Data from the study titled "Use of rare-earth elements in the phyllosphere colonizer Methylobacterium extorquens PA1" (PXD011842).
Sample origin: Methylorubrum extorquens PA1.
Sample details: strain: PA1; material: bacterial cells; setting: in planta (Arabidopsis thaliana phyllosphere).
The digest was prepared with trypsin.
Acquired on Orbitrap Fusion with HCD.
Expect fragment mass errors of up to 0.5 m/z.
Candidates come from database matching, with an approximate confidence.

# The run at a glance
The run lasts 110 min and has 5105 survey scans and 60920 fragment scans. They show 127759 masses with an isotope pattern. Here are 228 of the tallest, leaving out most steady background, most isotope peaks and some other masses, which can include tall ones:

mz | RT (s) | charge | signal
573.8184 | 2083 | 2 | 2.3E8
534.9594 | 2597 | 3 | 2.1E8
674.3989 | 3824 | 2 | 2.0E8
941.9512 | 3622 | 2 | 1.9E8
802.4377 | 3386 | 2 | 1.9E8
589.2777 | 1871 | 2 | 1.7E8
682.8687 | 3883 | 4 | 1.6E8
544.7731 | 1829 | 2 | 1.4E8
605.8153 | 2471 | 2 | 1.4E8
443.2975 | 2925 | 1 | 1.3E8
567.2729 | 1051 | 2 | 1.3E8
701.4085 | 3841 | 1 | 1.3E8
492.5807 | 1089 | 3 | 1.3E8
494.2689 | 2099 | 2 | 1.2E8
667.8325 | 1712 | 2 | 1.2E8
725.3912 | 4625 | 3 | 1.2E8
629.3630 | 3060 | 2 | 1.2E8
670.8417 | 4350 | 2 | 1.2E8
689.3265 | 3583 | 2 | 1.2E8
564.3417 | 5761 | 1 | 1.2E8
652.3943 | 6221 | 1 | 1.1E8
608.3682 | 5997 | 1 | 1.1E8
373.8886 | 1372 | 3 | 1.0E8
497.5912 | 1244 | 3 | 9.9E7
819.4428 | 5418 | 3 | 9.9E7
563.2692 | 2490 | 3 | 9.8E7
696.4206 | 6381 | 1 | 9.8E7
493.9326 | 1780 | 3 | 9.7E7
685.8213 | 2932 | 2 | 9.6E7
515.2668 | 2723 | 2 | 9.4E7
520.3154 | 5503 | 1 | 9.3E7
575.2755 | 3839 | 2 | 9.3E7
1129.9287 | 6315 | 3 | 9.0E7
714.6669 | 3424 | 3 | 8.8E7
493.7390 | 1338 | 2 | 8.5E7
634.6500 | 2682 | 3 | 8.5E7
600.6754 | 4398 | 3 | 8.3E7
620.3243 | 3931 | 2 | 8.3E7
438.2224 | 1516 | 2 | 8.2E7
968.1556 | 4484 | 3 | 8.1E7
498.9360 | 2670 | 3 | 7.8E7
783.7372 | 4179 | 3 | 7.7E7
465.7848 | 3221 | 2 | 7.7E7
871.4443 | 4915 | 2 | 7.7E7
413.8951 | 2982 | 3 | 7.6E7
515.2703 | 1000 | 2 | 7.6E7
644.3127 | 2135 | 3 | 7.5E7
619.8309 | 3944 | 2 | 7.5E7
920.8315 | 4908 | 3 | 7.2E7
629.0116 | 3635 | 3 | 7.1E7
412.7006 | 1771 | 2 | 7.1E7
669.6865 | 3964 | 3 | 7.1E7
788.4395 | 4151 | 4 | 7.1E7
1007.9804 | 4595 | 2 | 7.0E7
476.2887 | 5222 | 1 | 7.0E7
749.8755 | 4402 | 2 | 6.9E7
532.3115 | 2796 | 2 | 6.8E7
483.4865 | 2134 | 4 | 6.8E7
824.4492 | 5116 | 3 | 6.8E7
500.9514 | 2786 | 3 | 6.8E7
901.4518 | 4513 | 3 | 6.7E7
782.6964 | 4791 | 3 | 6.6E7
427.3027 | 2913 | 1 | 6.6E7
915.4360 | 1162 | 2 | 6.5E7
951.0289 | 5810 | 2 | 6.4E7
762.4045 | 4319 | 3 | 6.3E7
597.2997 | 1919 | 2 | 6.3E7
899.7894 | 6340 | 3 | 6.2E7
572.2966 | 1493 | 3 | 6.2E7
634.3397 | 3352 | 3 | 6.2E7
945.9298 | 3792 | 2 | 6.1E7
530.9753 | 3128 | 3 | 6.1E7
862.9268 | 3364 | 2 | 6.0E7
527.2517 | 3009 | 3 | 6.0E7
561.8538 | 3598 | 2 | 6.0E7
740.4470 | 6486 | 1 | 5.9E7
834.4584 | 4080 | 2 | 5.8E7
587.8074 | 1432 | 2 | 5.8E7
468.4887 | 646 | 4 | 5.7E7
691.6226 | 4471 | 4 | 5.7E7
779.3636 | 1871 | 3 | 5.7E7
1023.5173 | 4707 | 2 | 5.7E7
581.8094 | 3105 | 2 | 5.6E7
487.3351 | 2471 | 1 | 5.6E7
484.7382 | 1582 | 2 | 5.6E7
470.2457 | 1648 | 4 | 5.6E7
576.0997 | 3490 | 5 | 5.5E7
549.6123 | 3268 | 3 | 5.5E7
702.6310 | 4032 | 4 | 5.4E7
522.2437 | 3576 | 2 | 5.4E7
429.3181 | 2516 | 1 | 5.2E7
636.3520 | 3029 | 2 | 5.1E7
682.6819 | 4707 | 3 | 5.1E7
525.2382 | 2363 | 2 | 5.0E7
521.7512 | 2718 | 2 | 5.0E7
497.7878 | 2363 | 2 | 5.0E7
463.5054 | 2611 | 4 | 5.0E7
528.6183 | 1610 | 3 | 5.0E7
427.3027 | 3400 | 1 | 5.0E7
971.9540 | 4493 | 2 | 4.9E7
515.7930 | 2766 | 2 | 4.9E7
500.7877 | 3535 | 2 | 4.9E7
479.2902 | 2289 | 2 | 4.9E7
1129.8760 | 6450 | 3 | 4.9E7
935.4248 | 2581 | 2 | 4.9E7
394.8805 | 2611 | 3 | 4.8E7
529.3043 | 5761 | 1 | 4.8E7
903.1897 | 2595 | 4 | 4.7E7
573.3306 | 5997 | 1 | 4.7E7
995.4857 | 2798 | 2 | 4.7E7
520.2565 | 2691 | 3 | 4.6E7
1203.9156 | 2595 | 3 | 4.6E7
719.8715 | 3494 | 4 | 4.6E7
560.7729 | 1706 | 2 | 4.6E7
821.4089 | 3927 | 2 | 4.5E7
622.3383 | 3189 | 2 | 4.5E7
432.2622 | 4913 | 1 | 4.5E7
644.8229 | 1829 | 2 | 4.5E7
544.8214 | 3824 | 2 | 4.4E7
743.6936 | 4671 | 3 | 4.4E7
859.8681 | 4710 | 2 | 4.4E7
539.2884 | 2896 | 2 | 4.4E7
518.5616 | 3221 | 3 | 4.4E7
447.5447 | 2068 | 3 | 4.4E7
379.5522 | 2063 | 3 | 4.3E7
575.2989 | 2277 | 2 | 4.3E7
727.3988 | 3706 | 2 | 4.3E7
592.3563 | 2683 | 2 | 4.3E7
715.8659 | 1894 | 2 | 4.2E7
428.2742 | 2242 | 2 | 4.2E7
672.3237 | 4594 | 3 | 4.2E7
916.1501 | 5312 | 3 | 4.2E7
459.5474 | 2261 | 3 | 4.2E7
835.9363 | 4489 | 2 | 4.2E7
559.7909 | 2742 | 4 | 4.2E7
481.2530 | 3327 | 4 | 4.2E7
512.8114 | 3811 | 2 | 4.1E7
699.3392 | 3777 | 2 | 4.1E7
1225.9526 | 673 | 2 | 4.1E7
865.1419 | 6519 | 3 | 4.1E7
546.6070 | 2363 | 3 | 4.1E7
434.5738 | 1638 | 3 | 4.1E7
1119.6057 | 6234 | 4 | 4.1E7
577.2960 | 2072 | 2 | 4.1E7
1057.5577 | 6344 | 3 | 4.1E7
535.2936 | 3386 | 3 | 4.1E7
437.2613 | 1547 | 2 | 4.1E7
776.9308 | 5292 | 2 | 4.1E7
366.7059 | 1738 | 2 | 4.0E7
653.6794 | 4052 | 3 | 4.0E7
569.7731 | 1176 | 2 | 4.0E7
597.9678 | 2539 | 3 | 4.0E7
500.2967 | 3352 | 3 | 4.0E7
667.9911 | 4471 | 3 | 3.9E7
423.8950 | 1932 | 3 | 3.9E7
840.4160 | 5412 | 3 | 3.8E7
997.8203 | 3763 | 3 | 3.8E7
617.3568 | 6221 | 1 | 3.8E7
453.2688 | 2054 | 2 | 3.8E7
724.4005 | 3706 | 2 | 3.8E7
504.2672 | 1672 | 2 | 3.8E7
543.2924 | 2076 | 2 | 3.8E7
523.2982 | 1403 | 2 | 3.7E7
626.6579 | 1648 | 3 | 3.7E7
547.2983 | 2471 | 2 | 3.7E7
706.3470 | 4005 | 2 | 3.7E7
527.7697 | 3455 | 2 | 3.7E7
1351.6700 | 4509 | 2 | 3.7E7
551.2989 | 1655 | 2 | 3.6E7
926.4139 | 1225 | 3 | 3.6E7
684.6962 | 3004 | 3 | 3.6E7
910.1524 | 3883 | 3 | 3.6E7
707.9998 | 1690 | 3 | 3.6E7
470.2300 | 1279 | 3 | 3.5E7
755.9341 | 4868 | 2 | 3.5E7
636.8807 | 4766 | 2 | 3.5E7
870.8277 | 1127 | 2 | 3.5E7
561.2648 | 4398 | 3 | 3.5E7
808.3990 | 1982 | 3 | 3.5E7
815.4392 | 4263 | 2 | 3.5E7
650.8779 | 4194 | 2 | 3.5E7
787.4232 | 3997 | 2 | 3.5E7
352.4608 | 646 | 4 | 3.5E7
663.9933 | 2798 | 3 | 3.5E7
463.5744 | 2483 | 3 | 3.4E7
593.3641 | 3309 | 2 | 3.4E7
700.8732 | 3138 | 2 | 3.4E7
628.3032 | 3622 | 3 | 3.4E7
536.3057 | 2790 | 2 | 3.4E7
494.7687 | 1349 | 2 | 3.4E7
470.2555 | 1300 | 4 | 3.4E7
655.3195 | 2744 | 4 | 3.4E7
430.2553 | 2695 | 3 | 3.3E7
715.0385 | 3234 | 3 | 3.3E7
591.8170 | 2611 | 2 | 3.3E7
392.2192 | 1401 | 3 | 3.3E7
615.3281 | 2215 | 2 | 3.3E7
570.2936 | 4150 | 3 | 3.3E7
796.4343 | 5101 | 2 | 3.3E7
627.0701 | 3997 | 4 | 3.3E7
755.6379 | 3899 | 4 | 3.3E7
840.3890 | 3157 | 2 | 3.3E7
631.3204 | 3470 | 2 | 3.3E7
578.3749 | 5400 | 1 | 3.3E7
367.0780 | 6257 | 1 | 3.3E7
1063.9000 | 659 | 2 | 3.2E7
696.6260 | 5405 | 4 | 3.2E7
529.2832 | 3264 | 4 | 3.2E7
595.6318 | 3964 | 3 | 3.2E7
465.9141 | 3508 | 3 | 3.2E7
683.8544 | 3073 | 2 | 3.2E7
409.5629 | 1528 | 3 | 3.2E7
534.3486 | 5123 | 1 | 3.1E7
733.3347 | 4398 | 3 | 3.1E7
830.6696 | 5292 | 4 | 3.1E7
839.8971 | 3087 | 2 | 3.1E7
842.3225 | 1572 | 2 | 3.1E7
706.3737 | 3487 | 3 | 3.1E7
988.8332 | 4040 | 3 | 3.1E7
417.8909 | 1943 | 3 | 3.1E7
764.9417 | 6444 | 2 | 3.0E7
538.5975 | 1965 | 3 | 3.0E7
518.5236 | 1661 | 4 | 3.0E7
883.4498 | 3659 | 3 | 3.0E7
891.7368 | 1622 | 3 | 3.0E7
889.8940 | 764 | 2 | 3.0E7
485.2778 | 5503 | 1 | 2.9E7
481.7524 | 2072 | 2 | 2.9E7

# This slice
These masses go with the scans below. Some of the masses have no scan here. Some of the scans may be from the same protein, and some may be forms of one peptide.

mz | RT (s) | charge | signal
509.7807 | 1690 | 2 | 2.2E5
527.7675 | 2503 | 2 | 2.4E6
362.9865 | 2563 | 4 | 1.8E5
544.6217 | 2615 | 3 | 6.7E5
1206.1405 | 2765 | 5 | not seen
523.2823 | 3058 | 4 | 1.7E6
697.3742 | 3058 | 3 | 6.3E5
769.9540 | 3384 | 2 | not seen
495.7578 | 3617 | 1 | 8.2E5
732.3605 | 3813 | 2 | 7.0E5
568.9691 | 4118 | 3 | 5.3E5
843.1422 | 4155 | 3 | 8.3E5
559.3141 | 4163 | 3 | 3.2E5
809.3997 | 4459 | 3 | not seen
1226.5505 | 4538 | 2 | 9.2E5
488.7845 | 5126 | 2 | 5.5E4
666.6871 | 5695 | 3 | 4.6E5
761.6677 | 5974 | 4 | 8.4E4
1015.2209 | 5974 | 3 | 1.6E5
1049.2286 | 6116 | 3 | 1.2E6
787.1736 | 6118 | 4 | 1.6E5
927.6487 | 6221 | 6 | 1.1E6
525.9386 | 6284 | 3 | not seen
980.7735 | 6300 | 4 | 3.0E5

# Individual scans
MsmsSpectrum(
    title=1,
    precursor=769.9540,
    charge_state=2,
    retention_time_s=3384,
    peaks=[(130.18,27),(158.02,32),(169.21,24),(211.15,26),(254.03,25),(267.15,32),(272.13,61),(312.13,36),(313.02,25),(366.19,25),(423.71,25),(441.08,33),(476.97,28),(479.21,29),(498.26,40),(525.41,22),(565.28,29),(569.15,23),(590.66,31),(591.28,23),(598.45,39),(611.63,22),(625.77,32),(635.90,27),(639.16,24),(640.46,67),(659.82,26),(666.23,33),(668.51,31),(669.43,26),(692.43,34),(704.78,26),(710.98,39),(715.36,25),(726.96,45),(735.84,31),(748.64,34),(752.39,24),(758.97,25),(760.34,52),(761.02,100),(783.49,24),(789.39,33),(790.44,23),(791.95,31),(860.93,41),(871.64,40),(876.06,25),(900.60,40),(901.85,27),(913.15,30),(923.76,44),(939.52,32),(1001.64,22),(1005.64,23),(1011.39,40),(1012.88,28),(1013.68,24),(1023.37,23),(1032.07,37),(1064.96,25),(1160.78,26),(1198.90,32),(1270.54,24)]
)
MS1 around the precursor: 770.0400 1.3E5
Candidate sequences:
1. LRAEGLTSLAPVVGR [highly likely]
What each peak is:
  598.45 y6
  1198.90 y12
  640.46 b6
  1012.88 y10 or b10
  761.02 parent-H2O^2+

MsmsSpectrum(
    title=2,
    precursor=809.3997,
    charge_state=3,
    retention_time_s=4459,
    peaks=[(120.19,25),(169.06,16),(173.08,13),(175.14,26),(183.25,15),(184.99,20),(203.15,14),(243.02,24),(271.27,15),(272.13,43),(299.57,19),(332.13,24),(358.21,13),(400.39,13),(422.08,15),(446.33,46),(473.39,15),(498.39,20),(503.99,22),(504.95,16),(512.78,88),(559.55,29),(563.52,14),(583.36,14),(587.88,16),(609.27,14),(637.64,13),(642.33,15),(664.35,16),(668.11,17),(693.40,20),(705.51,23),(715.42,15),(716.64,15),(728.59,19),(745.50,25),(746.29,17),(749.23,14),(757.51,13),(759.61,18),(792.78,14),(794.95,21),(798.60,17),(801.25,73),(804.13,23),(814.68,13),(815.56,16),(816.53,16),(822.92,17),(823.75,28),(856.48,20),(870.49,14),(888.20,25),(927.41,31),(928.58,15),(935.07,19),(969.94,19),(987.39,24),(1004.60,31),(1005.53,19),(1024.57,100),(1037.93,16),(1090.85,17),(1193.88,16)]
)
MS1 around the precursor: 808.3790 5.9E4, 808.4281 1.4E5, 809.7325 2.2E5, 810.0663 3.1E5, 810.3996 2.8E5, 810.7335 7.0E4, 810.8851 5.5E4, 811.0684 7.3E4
Candidate sequences:
1. RIEVGC(+57.02)FGSEGMVSTASVLGVDR [more likely than not]
What each peak is:
  175.14 y1
  446.33 y4
  745.50 y7
  816.53 y8
  1004.60 y10
  856.48 y17^2+
  498.39 b4
  715.42 b6
  358.21 b6^2+
  503.99 b9^2+
  927.41 y18-H2O^2+
  587.88 b11-H2O^2+
  120.19 imm(F)
  1005.53 y10 M+1

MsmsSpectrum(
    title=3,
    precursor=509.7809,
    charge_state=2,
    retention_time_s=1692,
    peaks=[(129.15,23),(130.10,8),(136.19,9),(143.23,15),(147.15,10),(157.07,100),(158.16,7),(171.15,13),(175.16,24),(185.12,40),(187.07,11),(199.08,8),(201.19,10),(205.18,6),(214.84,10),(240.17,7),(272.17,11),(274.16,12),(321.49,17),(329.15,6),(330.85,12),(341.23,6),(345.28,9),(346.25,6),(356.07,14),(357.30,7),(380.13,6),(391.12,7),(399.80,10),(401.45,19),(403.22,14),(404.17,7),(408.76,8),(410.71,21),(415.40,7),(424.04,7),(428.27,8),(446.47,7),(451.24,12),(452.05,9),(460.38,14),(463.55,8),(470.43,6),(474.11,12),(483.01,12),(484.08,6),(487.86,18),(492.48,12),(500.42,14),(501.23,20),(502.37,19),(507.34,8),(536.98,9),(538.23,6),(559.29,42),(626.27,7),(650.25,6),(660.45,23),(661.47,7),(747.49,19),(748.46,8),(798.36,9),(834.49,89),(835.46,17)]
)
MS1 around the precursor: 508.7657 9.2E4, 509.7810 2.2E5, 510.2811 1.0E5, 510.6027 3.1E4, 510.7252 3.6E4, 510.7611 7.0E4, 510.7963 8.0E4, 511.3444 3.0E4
Candidate sequences:
1. ALSSTGVEVR [almost certain]
What each peak is:
  175.16 y1
  274.16 y2
  403.22 y3
  502.37 y4
  559.29 y5
  660.45 y6
  330.85 y6^2+
  747.49 y7
  834.49 y8
  185.12 b2
  272.17 b3
  460.38 b5
  341.23 b4-H2O
  157.07 a2 or y1-H2O
  661.47 y6 M+1
  748.46 y7 M+1
  835.46 y8 M+1

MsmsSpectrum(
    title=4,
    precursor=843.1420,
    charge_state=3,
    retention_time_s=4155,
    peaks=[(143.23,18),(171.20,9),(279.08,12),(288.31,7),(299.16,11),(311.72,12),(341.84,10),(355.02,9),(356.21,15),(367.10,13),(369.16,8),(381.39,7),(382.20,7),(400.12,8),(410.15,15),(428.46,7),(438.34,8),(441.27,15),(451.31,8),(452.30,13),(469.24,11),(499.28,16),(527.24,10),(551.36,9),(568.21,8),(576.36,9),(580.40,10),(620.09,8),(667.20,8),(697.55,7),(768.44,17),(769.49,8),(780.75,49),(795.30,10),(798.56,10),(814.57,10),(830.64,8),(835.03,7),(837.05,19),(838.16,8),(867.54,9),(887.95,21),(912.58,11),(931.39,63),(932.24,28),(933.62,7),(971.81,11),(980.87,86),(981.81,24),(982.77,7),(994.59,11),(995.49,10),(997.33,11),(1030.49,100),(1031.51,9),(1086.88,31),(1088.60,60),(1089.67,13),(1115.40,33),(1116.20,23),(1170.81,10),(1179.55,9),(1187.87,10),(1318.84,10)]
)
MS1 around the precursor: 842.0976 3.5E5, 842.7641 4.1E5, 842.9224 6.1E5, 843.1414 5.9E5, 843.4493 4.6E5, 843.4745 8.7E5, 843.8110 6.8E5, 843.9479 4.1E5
Candidate sequences:
1. GIQGLVVSNTTIARPTSLVESSVAK [highly likely]
What each peak is:
  830.64 y16^2+
  887.95 y17^2+
  931.39 y18^2+
  980.87 y19^2+
  1030.49 y20^2+
  1086.88 y21^2+
  1115.40 y22^2+
  1179.55 y23^2+
  171.20 b2
  299.16 b3
  356.21 b4
  469.24 b5
  568.21 b6
  667.20 b7
  451.31 b5-H2O
  452.30 b5-NH3
  551.36 b6-NH3
  143.23 a2
  441.27 a5

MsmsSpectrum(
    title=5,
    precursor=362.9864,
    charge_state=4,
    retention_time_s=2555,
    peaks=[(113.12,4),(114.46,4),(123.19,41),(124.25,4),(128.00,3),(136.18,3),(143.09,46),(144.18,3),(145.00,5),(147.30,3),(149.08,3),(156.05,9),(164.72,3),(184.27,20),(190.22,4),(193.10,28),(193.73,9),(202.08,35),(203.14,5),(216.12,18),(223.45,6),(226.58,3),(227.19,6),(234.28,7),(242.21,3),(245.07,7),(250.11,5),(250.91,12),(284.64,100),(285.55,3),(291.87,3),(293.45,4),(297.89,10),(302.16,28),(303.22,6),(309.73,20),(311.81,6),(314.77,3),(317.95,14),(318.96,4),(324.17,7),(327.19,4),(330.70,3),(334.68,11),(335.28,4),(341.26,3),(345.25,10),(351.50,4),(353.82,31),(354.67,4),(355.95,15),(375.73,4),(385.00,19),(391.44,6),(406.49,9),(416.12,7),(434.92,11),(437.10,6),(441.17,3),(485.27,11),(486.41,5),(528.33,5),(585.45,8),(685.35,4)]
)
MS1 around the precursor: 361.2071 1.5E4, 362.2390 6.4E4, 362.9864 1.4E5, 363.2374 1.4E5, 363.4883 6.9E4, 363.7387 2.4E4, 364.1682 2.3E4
Candidate sequences: unidentified

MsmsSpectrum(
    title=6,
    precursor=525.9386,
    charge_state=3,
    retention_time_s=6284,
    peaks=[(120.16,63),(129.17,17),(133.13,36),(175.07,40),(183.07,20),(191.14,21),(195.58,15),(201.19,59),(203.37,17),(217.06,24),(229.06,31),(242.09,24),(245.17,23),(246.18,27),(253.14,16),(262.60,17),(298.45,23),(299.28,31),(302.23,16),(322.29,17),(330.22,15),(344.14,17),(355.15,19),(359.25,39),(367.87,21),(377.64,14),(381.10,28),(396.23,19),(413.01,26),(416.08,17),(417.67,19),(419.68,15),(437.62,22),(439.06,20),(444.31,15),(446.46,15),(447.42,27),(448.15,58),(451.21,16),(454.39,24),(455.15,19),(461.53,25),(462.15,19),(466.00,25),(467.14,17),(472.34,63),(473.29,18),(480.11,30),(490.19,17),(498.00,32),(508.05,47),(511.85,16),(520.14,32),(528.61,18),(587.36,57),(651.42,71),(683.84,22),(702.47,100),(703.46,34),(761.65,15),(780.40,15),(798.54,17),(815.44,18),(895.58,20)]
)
Candidate sequences:
1. DLQGEAFLDDLLAR [almost certain]
What each peak is:
  175.07 y1
  246.18 y2
  359.25 y3
  472.34 y4
  587.36 y5
  702.47 y6
  815.44 y7
  229.06 b2
  381.10 b7^2+
  396.23 b4-H2O
  201.19 a2
  520.14 parent-H2O^3+
  120.16 imm(F)
  473.29 y4 M+1
  703.46 y6 M+1

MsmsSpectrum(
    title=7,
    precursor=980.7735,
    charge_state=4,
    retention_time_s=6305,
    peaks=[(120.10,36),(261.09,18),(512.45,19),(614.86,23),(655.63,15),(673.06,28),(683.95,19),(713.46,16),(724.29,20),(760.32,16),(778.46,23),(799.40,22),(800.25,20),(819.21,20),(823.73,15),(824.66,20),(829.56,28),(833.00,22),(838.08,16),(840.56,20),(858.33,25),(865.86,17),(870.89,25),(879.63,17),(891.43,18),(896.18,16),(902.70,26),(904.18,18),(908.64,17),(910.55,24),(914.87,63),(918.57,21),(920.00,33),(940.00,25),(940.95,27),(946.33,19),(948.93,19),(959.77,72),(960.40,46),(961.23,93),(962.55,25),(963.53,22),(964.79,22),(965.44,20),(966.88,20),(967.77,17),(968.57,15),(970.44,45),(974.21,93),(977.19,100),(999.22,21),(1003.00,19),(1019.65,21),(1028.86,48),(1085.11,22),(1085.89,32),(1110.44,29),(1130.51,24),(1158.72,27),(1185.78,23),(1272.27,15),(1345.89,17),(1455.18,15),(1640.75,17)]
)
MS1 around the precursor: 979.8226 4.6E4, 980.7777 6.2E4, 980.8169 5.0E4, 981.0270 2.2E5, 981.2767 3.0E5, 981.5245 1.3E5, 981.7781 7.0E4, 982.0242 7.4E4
Candidate sequences:
1. GLSLLPPRRPPADDASLAVELFGQSFPNPVGLAAGFDK [about even]
What each peak is:
  778.46 y8
  974.21 y10
  1185.78 y12
  914.87 b18^2+
  1028.86 b20^2+
  1085.11 b21^2+
  1158.72 b22^2+
  760.32 y8-H2O
  1019.65 b20-H2O^2+
  962.55 a9
  120.10 imm(F)

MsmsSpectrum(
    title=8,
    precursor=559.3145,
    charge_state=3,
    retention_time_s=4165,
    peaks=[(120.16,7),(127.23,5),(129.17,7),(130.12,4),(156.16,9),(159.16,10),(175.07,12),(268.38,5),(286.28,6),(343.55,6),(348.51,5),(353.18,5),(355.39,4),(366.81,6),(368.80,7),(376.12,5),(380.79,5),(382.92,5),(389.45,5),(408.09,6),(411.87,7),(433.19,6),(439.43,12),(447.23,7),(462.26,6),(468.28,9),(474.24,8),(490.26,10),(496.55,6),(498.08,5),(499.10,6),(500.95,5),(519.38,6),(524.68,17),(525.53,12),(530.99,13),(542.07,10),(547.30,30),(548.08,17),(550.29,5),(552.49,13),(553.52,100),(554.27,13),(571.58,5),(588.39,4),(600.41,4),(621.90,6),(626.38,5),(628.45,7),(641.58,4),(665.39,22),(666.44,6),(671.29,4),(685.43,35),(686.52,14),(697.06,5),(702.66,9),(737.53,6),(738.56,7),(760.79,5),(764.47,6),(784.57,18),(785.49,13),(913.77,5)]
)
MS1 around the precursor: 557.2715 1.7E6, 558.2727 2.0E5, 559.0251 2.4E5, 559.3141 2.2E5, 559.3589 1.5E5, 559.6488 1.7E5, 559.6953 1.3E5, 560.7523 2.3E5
Candidate sequences:
1. ATHELLVQVGGPWLR [almost certain]
What each peak is:
  175.07 y1
  474.24 y3
  628.45 y5
  685.43 y6
  784.57 y7
  439.43 b4
  552.49 b5
  665.39 b6
  764.47 b7
  382.92 b7^2+
  524.68 b10^2+
  159.16 imm(W)
  666.44 b6 M+1
  686.52 y6 M+1

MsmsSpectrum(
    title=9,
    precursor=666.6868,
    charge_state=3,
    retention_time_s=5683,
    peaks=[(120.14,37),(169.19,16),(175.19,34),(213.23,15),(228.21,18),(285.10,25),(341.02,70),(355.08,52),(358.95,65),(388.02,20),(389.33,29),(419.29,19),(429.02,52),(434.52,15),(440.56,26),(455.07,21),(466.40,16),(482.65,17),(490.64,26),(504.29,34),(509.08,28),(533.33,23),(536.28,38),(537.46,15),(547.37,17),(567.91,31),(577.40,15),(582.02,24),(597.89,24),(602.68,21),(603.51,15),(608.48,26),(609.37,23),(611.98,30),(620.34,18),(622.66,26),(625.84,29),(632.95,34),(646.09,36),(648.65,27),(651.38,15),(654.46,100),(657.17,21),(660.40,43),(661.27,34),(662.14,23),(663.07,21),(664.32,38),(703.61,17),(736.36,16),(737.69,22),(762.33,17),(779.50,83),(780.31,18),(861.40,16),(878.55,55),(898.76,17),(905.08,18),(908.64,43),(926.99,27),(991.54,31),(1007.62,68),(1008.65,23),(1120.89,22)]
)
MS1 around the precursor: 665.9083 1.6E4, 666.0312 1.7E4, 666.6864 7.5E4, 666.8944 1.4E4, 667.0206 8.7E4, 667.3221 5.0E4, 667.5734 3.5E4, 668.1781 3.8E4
Candidate sequences:
1. NELHPGLFVLVDQFVDR [almost certain]
What each peak is:
  175.19 y1
  389.33 y3
  536.28 y4
  664.32 y5
  779.50 y6
  878.55 y7
  991.54 y8
  908.64 b8
  455.07 b8^2+
  1007.62 b9
  504.29 b9^2+
  1120.89 b10
  762.33 y6-NH3
  861.40 y7-NH3
  120.14 imm(F)
  537.46 y4 M+1
  780.31 y6 M+1
  1008.65 b9 M+1

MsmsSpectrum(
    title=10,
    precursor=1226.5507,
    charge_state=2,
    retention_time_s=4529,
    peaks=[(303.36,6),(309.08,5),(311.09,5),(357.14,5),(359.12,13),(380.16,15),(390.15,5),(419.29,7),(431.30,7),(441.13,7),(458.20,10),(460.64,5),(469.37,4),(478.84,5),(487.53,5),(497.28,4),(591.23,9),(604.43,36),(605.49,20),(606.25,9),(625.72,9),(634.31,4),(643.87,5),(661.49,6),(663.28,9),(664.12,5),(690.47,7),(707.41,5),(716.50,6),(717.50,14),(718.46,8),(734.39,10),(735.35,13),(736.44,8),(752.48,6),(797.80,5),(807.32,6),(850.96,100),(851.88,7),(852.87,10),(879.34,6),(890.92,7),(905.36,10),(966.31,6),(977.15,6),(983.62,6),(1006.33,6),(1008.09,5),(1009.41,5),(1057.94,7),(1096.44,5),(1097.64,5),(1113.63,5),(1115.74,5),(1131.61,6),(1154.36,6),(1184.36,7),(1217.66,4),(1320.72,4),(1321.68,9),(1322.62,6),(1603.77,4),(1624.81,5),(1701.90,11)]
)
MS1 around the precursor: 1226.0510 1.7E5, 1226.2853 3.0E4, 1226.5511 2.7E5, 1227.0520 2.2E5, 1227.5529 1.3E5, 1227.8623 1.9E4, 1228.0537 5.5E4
Candidate sequences: unassigned

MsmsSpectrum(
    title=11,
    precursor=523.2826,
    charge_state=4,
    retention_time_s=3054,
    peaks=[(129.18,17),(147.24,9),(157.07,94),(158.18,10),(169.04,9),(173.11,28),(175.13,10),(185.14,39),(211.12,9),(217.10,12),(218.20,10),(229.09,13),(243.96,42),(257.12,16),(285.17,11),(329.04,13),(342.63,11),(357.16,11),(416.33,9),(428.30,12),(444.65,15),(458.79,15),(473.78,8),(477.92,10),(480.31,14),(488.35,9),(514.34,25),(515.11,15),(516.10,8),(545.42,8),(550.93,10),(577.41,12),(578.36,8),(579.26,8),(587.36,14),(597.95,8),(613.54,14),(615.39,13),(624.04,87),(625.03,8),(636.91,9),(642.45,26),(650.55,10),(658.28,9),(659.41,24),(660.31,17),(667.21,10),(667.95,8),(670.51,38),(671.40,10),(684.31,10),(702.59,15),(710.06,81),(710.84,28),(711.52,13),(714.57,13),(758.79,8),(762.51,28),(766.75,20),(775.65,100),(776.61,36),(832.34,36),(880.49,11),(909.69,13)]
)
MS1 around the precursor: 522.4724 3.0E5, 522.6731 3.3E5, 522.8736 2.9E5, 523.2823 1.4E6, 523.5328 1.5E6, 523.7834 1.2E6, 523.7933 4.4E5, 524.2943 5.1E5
Candidate sequences:
1. ALDGAIMTAPAHRDPELLAK [almost certain]
What each peak is:
  147.24 y1
  670.51 y6
  624.04 y11^2+
  659.41 y12^2+
  710.06 y13^2+
  775.65 y14^2+
  832.34 y15^2+
  185.14 b2
  357.16 b4
  428.30 b5
  880.49 b17^2+
  129.18 y1-H2O
  667.95 y19-H2O^3+
  157.07 a2
  671.40 y6 M+1

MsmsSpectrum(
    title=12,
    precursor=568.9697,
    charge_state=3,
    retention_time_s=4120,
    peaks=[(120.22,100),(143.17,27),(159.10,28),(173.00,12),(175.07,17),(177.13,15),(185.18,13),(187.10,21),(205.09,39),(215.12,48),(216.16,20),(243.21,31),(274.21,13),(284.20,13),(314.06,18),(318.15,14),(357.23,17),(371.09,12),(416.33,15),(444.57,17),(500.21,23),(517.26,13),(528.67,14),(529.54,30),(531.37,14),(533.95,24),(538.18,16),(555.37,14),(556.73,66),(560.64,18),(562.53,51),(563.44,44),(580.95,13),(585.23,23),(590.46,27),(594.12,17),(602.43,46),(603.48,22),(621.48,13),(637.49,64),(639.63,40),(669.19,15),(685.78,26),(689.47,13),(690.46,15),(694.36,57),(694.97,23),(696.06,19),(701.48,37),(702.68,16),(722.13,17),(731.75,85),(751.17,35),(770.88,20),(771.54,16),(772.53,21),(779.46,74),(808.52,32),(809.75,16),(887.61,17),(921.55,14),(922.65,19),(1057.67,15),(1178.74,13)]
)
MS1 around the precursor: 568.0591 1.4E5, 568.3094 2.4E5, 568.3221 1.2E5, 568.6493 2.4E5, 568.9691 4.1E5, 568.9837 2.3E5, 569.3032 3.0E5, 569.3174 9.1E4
Candidate sequences:
1. FGLNSEGLDAVADRLK [almost certain]
What each peak is:
  416.33 y3
  531.37 y4
  602.43 y5
  701.48 y6
  772.53 y7
  887.61 y8
  444.57 y8^2+
  1057.67 y10
  529.54 y10^2+
  594.12 y11^2+
  637.49 y12^2+
  694.36 y13^2+
  751.17 y14^2+
  779.46 y15^2+
  205.09 b2
  318.15 b3
  187.10 b2-H2O
  177.13 a2
  120.22 imm(F)
  603.48 y5 M+1
  702.68 y6 M+1

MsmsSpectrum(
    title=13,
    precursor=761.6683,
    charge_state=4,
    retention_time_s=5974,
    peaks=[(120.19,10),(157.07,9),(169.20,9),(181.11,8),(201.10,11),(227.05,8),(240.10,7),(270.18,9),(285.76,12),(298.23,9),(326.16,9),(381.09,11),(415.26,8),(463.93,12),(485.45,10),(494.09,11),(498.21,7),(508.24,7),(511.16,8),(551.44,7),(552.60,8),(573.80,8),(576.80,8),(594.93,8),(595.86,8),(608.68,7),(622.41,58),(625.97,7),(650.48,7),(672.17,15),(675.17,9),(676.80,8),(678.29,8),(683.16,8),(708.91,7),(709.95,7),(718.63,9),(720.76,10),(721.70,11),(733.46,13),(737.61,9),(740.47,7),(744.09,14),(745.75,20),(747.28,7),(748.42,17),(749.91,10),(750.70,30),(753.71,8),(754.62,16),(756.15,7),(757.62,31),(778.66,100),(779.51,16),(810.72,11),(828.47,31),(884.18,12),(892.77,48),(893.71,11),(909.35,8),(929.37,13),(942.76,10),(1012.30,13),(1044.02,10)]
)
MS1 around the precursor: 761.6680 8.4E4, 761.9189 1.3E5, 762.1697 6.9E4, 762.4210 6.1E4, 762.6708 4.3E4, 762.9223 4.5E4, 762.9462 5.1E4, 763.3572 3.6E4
Candidate sequences:
1. VADALLGLGFGFVEVGGVVPQPQPGNPRPR [highly likely]
What each peak is:
  573.80 y10^2+
  672.17 y12^2+
  721.70 y13^2+
  749.91 y14^2+
  778.66 y15^2+
  552.60 y16^3+
  892.77 y17^2+
  1044.02 y20^2+
  745.75 y21^3+
  157.07 y1-H2O
  678.29 y6-H2O
  120.19 imm(F)

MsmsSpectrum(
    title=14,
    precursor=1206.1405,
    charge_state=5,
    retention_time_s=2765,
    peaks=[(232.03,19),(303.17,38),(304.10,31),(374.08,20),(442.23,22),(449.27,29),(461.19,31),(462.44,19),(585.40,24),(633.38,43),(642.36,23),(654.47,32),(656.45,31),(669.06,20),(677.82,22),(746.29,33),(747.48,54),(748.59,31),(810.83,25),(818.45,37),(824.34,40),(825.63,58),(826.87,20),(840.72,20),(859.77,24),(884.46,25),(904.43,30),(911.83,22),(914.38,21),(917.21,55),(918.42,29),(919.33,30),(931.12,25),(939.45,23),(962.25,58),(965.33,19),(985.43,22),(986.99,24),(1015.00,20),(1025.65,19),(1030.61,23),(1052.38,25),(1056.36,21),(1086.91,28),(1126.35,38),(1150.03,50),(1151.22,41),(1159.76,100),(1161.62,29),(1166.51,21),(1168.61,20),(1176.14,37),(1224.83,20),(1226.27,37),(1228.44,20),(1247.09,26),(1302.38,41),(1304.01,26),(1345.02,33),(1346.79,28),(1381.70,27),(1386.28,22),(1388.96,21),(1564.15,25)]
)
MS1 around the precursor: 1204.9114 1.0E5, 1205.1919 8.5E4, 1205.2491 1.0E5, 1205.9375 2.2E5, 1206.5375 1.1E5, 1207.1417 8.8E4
Candidate sequences: unknown

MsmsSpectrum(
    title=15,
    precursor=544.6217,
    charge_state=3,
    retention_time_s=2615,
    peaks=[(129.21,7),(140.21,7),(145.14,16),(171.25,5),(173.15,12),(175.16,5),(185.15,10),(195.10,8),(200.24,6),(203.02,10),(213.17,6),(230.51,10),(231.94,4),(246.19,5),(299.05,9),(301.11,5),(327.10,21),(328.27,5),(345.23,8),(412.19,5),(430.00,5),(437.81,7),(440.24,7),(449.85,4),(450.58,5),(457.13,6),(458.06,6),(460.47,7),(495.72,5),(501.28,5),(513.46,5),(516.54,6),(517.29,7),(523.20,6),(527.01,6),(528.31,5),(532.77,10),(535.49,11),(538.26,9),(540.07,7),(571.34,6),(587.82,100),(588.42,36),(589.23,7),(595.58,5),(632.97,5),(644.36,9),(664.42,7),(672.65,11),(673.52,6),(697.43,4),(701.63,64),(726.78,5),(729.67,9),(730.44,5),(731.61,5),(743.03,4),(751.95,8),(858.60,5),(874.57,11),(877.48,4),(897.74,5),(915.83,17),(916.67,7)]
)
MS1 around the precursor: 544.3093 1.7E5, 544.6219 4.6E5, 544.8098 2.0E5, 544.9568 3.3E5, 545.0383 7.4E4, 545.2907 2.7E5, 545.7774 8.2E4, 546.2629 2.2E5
Candidate sequences:
1. ETGGLSGRPLFGPSTR [almost certain]
What each peak is:
  175.16 y1
  230.51 y4^2+
  517.29 y5
  874.57 y8
  437.81 y8^2+
  587.82 y11^2+
  644.36 y12^2+
  672.65 y13^2+
  701.63 y14^2+
  751.95 y15^2+
  729.67 b15^2+
  535.49 y10-H2O^2+
  213.17 b2-H2O
  327.10 b4-H2O
  440.24 b5-H2O
  203.02 a2
  173.15 b4^2+ or y3-H2O^2+
  345.23 b4 or y3-H2O

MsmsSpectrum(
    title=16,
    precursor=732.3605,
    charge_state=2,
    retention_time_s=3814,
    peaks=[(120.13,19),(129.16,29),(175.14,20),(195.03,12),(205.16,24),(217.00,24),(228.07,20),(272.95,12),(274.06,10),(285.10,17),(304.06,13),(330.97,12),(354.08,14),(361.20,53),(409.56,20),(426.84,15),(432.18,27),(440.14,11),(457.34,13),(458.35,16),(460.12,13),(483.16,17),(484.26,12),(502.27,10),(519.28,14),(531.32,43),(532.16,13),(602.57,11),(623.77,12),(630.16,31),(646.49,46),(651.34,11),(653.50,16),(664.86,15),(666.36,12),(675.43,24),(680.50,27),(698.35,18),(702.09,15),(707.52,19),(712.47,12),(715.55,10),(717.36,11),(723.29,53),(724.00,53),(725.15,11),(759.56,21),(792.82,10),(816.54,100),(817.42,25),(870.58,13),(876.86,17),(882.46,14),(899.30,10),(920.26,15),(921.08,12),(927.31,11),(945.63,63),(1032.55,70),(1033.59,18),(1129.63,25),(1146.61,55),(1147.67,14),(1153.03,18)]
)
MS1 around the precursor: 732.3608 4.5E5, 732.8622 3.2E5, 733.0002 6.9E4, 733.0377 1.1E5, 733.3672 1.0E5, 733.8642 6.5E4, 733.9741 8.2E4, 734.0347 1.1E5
Against scan 12, this peptide measures about 241.18 Da lighter. Shared peaks include that scan's b2. Moved by the same mass: that scan's y3 to 175.14 (y1 here), y5 to 361.20 (y3 here), y7 to 531.32 (y5 here), y8 to 646.49 (y6 here), y10 to 816.54 (y8 here).
Candidate sequences:
1. FGLNSEGLDAVADR [almost certain]
What each peak is:
  175.14 y1
  361.20 y3
  531.32 y5
  646.49 y6
  759.56 y7
  816.54 y8
  945.63 y9
  1032.55 y10
  1146.61 y11
  205.16 b2
  432.18 b4
  519.28 b5
  502.27 b5-NH3
  723.29 parent-H2O^2+
  532.16 y5 M+1
  817.42 y8 M+1
  1033.59 y10 M+1
  1147.67 y11 M+1

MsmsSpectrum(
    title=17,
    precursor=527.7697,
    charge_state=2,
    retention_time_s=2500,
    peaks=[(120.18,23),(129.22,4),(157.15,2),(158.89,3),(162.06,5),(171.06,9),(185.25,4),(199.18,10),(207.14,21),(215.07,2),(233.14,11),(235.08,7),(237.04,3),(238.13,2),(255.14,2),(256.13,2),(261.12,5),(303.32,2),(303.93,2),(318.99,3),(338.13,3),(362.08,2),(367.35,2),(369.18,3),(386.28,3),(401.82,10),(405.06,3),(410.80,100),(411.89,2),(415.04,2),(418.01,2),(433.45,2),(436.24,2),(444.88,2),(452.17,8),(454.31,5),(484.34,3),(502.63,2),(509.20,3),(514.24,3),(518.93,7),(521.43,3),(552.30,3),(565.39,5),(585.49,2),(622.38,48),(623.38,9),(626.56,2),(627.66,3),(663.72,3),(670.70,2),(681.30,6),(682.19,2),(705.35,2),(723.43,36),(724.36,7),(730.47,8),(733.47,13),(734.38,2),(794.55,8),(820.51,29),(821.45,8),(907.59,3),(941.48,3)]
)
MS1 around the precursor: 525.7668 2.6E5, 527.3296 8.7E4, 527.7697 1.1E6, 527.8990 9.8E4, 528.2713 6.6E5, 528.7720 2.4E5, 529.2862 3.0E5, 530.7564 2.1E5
Candidate sequences:
1. FSPTGINYR [almost certain]
What each peak is:
  338.13 y2
  452.17 y3
  565.39 y4
  622.38 y5
  723.43 y6
  820.51 y7
  410.80 y7^2+
  907.59 y8
  454.31 y8^2+
  235.08 b2
  157.15 y1-H2O
  401.82 y7-H2O^2+
  207.14 a2
  518.93 parent-H2O^2+
  623.38 y5 M+1
  724.36 y6 M+1
  821.45 y7 M+1

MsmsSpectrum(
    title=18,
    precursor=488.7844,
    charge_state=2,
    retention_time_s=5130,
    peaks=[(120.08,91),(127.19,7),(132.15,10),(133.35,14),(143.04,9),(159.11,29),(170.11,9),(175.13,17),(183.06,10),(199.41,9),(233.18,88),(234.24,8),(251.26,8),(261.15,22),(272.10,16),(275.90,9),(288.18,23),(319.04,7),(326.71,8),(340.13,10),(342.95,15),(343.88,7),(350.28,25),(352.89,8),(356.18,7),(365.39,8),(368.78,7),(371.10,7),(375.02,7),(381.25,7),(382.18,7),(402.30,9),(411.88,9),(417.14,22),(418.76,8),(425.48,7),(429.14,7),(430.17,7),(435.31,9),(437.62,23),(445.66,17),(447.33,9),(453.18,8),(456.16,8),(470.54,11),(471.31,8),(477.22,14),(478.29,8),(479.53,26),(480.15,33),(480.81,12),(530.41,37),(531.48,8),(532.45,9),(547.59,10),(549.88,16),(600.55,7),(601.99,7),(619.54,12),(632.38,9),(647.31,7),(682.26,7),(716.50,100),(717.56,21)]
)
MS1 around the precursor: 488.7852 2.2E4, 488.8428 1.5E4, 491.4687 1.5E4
Candidate sequences:
1. FLWLELR [highly likely]
What each peak is:
  175.13 y1
  288.18 y2
  417.14 y3
  530.41 y4
  716.50 y5
  261.15 b2
  447.33 b3
  429.14 b3-H2O
  233.18 a2
  480.15 parent-H2O^2+
  159.11 imm(W)
  531.48 y4 M+1
  717.56 y5 M+1

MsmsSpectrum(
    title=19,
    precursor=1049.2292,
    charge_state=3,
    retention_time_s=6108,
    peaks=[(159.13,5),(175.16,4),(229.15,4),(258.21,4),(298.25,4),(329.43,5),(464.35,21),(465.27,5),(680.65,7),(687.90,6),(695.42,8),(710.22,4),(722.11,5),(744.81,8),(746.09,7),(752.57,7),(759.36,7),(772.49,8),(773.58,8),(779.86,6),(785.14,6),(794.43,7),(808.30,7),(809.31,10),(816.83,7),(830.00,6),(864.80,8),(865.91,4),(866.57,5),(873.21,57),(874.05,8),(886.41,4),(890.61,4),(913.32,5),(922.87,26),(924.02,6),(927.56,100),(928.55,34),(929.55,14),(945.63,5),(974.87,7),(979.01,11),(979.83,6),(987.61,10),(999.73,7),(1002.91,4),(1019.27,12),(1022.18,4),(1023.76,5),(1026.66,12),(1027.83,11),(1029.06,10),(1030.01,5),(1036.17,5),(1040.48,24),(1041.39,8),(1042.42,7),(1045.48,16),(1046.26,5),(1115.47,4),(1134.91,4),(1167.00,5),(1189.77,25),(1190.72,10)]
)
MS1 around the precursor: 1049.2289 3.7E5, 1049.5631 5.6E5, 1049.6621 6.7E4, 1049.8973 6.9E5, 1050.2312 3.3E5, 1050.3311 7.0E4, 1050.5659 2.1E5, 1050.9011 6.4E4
Candidate sequences:
1. LAWQLGGEHVPAEVGAEVLYVPASAAELIR [highly likely]
What each peak is:
  175.16 y1
  759.36 y7
  927.56 y9
  464.35 y9^2+
  1026.66 y10
  1189.77 y11
  830.00 y16^2+
  873.21 b17^2+
  922.87 b18^2+
  979.01 b19^2+
  1019.27 y20-H2O^2+
  159.13 imm(W)
  928.55 y9 M+1
  1190.72 y11 M+1

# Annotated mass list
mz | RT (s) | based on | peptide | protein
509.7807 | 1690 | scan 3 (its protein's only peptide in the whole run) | ALSSTGVEVR | Uncharacterized protein (A0A2N9AJ09) (rests on one peptide)
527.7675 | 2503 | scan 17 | FSPTGINYR | mtnP
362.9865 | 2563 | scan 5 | no label | -
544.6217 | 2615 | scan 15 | ETGGLSGRPLFGPSTR | pyrD
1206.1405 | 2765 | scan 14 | no label | -
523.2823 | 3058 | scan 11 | ALDGAIMTAPAHRDPELLAK | mtnP
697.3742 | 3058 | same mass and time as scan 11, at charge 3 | ALDGAIMTAPAHRDPELLAK | mtnP
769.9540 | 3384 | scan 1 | LRAEGLTSLAPVVGR | pyrD
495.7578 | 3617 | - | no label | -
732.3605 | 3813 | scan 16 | FGLNSEGLDAVADR | pyrD
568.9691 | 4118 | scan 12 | FGLNSEGLDAVADRLK | pyrD
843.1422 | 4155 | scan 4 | GIQGLVVSNTTIARPTSLVESSVAK | a variant or close relative of pyrD
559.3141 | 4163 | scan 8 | ATHELLVQVGGPWLR | Cyclic nucleotide-binding protein (A0A1S1P6Q6)
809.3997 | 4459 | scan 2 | RIEVGC(+57.02)FGSEGMVSTASVLGVDR (uncertain) | Cyclic nucleotide-binding protein (A0A1S1P6Q6), if the peptide is right
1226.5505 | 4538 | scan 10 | no label | -
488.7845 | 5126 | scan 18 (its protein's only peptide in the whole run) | FLWLELR | N-acetyltransferase (A0AAX3WFP1) (rests on one peptide)
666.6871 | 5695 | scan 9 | NELHPGLFVLVDQFVDR | mtnP
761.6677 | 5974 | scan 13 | VADALLGLGFGFVEVGGVVPQPQPGNPRPR | pyrD
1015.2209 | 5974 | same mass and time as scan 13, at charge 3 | VADALLGLGFGFVEVGGVVPQPQPGNPRPR | pyrD
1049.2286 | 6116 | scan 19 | LAWQLGGEHVPAEVGAEVLYVPASAAELIR | ureE
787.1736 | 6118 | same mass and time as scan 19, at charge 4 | LAWQLGGEHVPAEVGAEVLYVPASAAELIR | ureE
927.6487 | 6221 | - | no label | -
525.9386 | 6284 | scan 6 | DLQGEAFLDDLLAR | pyrD
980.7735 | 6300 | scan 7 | GLSLLPPRRPPADDASLAVELFGQSFPNPVGLAAGFDK (uncertain) | pyrD, if the peptide is right

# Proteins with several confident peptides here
- Scans 1, 4, 6, 12, 13, 15 and 16: 7 peptides of Dihydroorotate dehydrogenase (quinone) (pyrD, A0AAX3WQ63, Methylorubrum extorquens) or of its close relatives. Scan 7 may belong here too.
- Scans 9, 11 and 17: 3 peptides of S-methyl-5'-thioadenosine phosphorylase (mtnP, A0AAX3WB10, Methylorubrum extorquens). These scans cover residues 61-69, 94-110 and 261-280 of its 291 residues.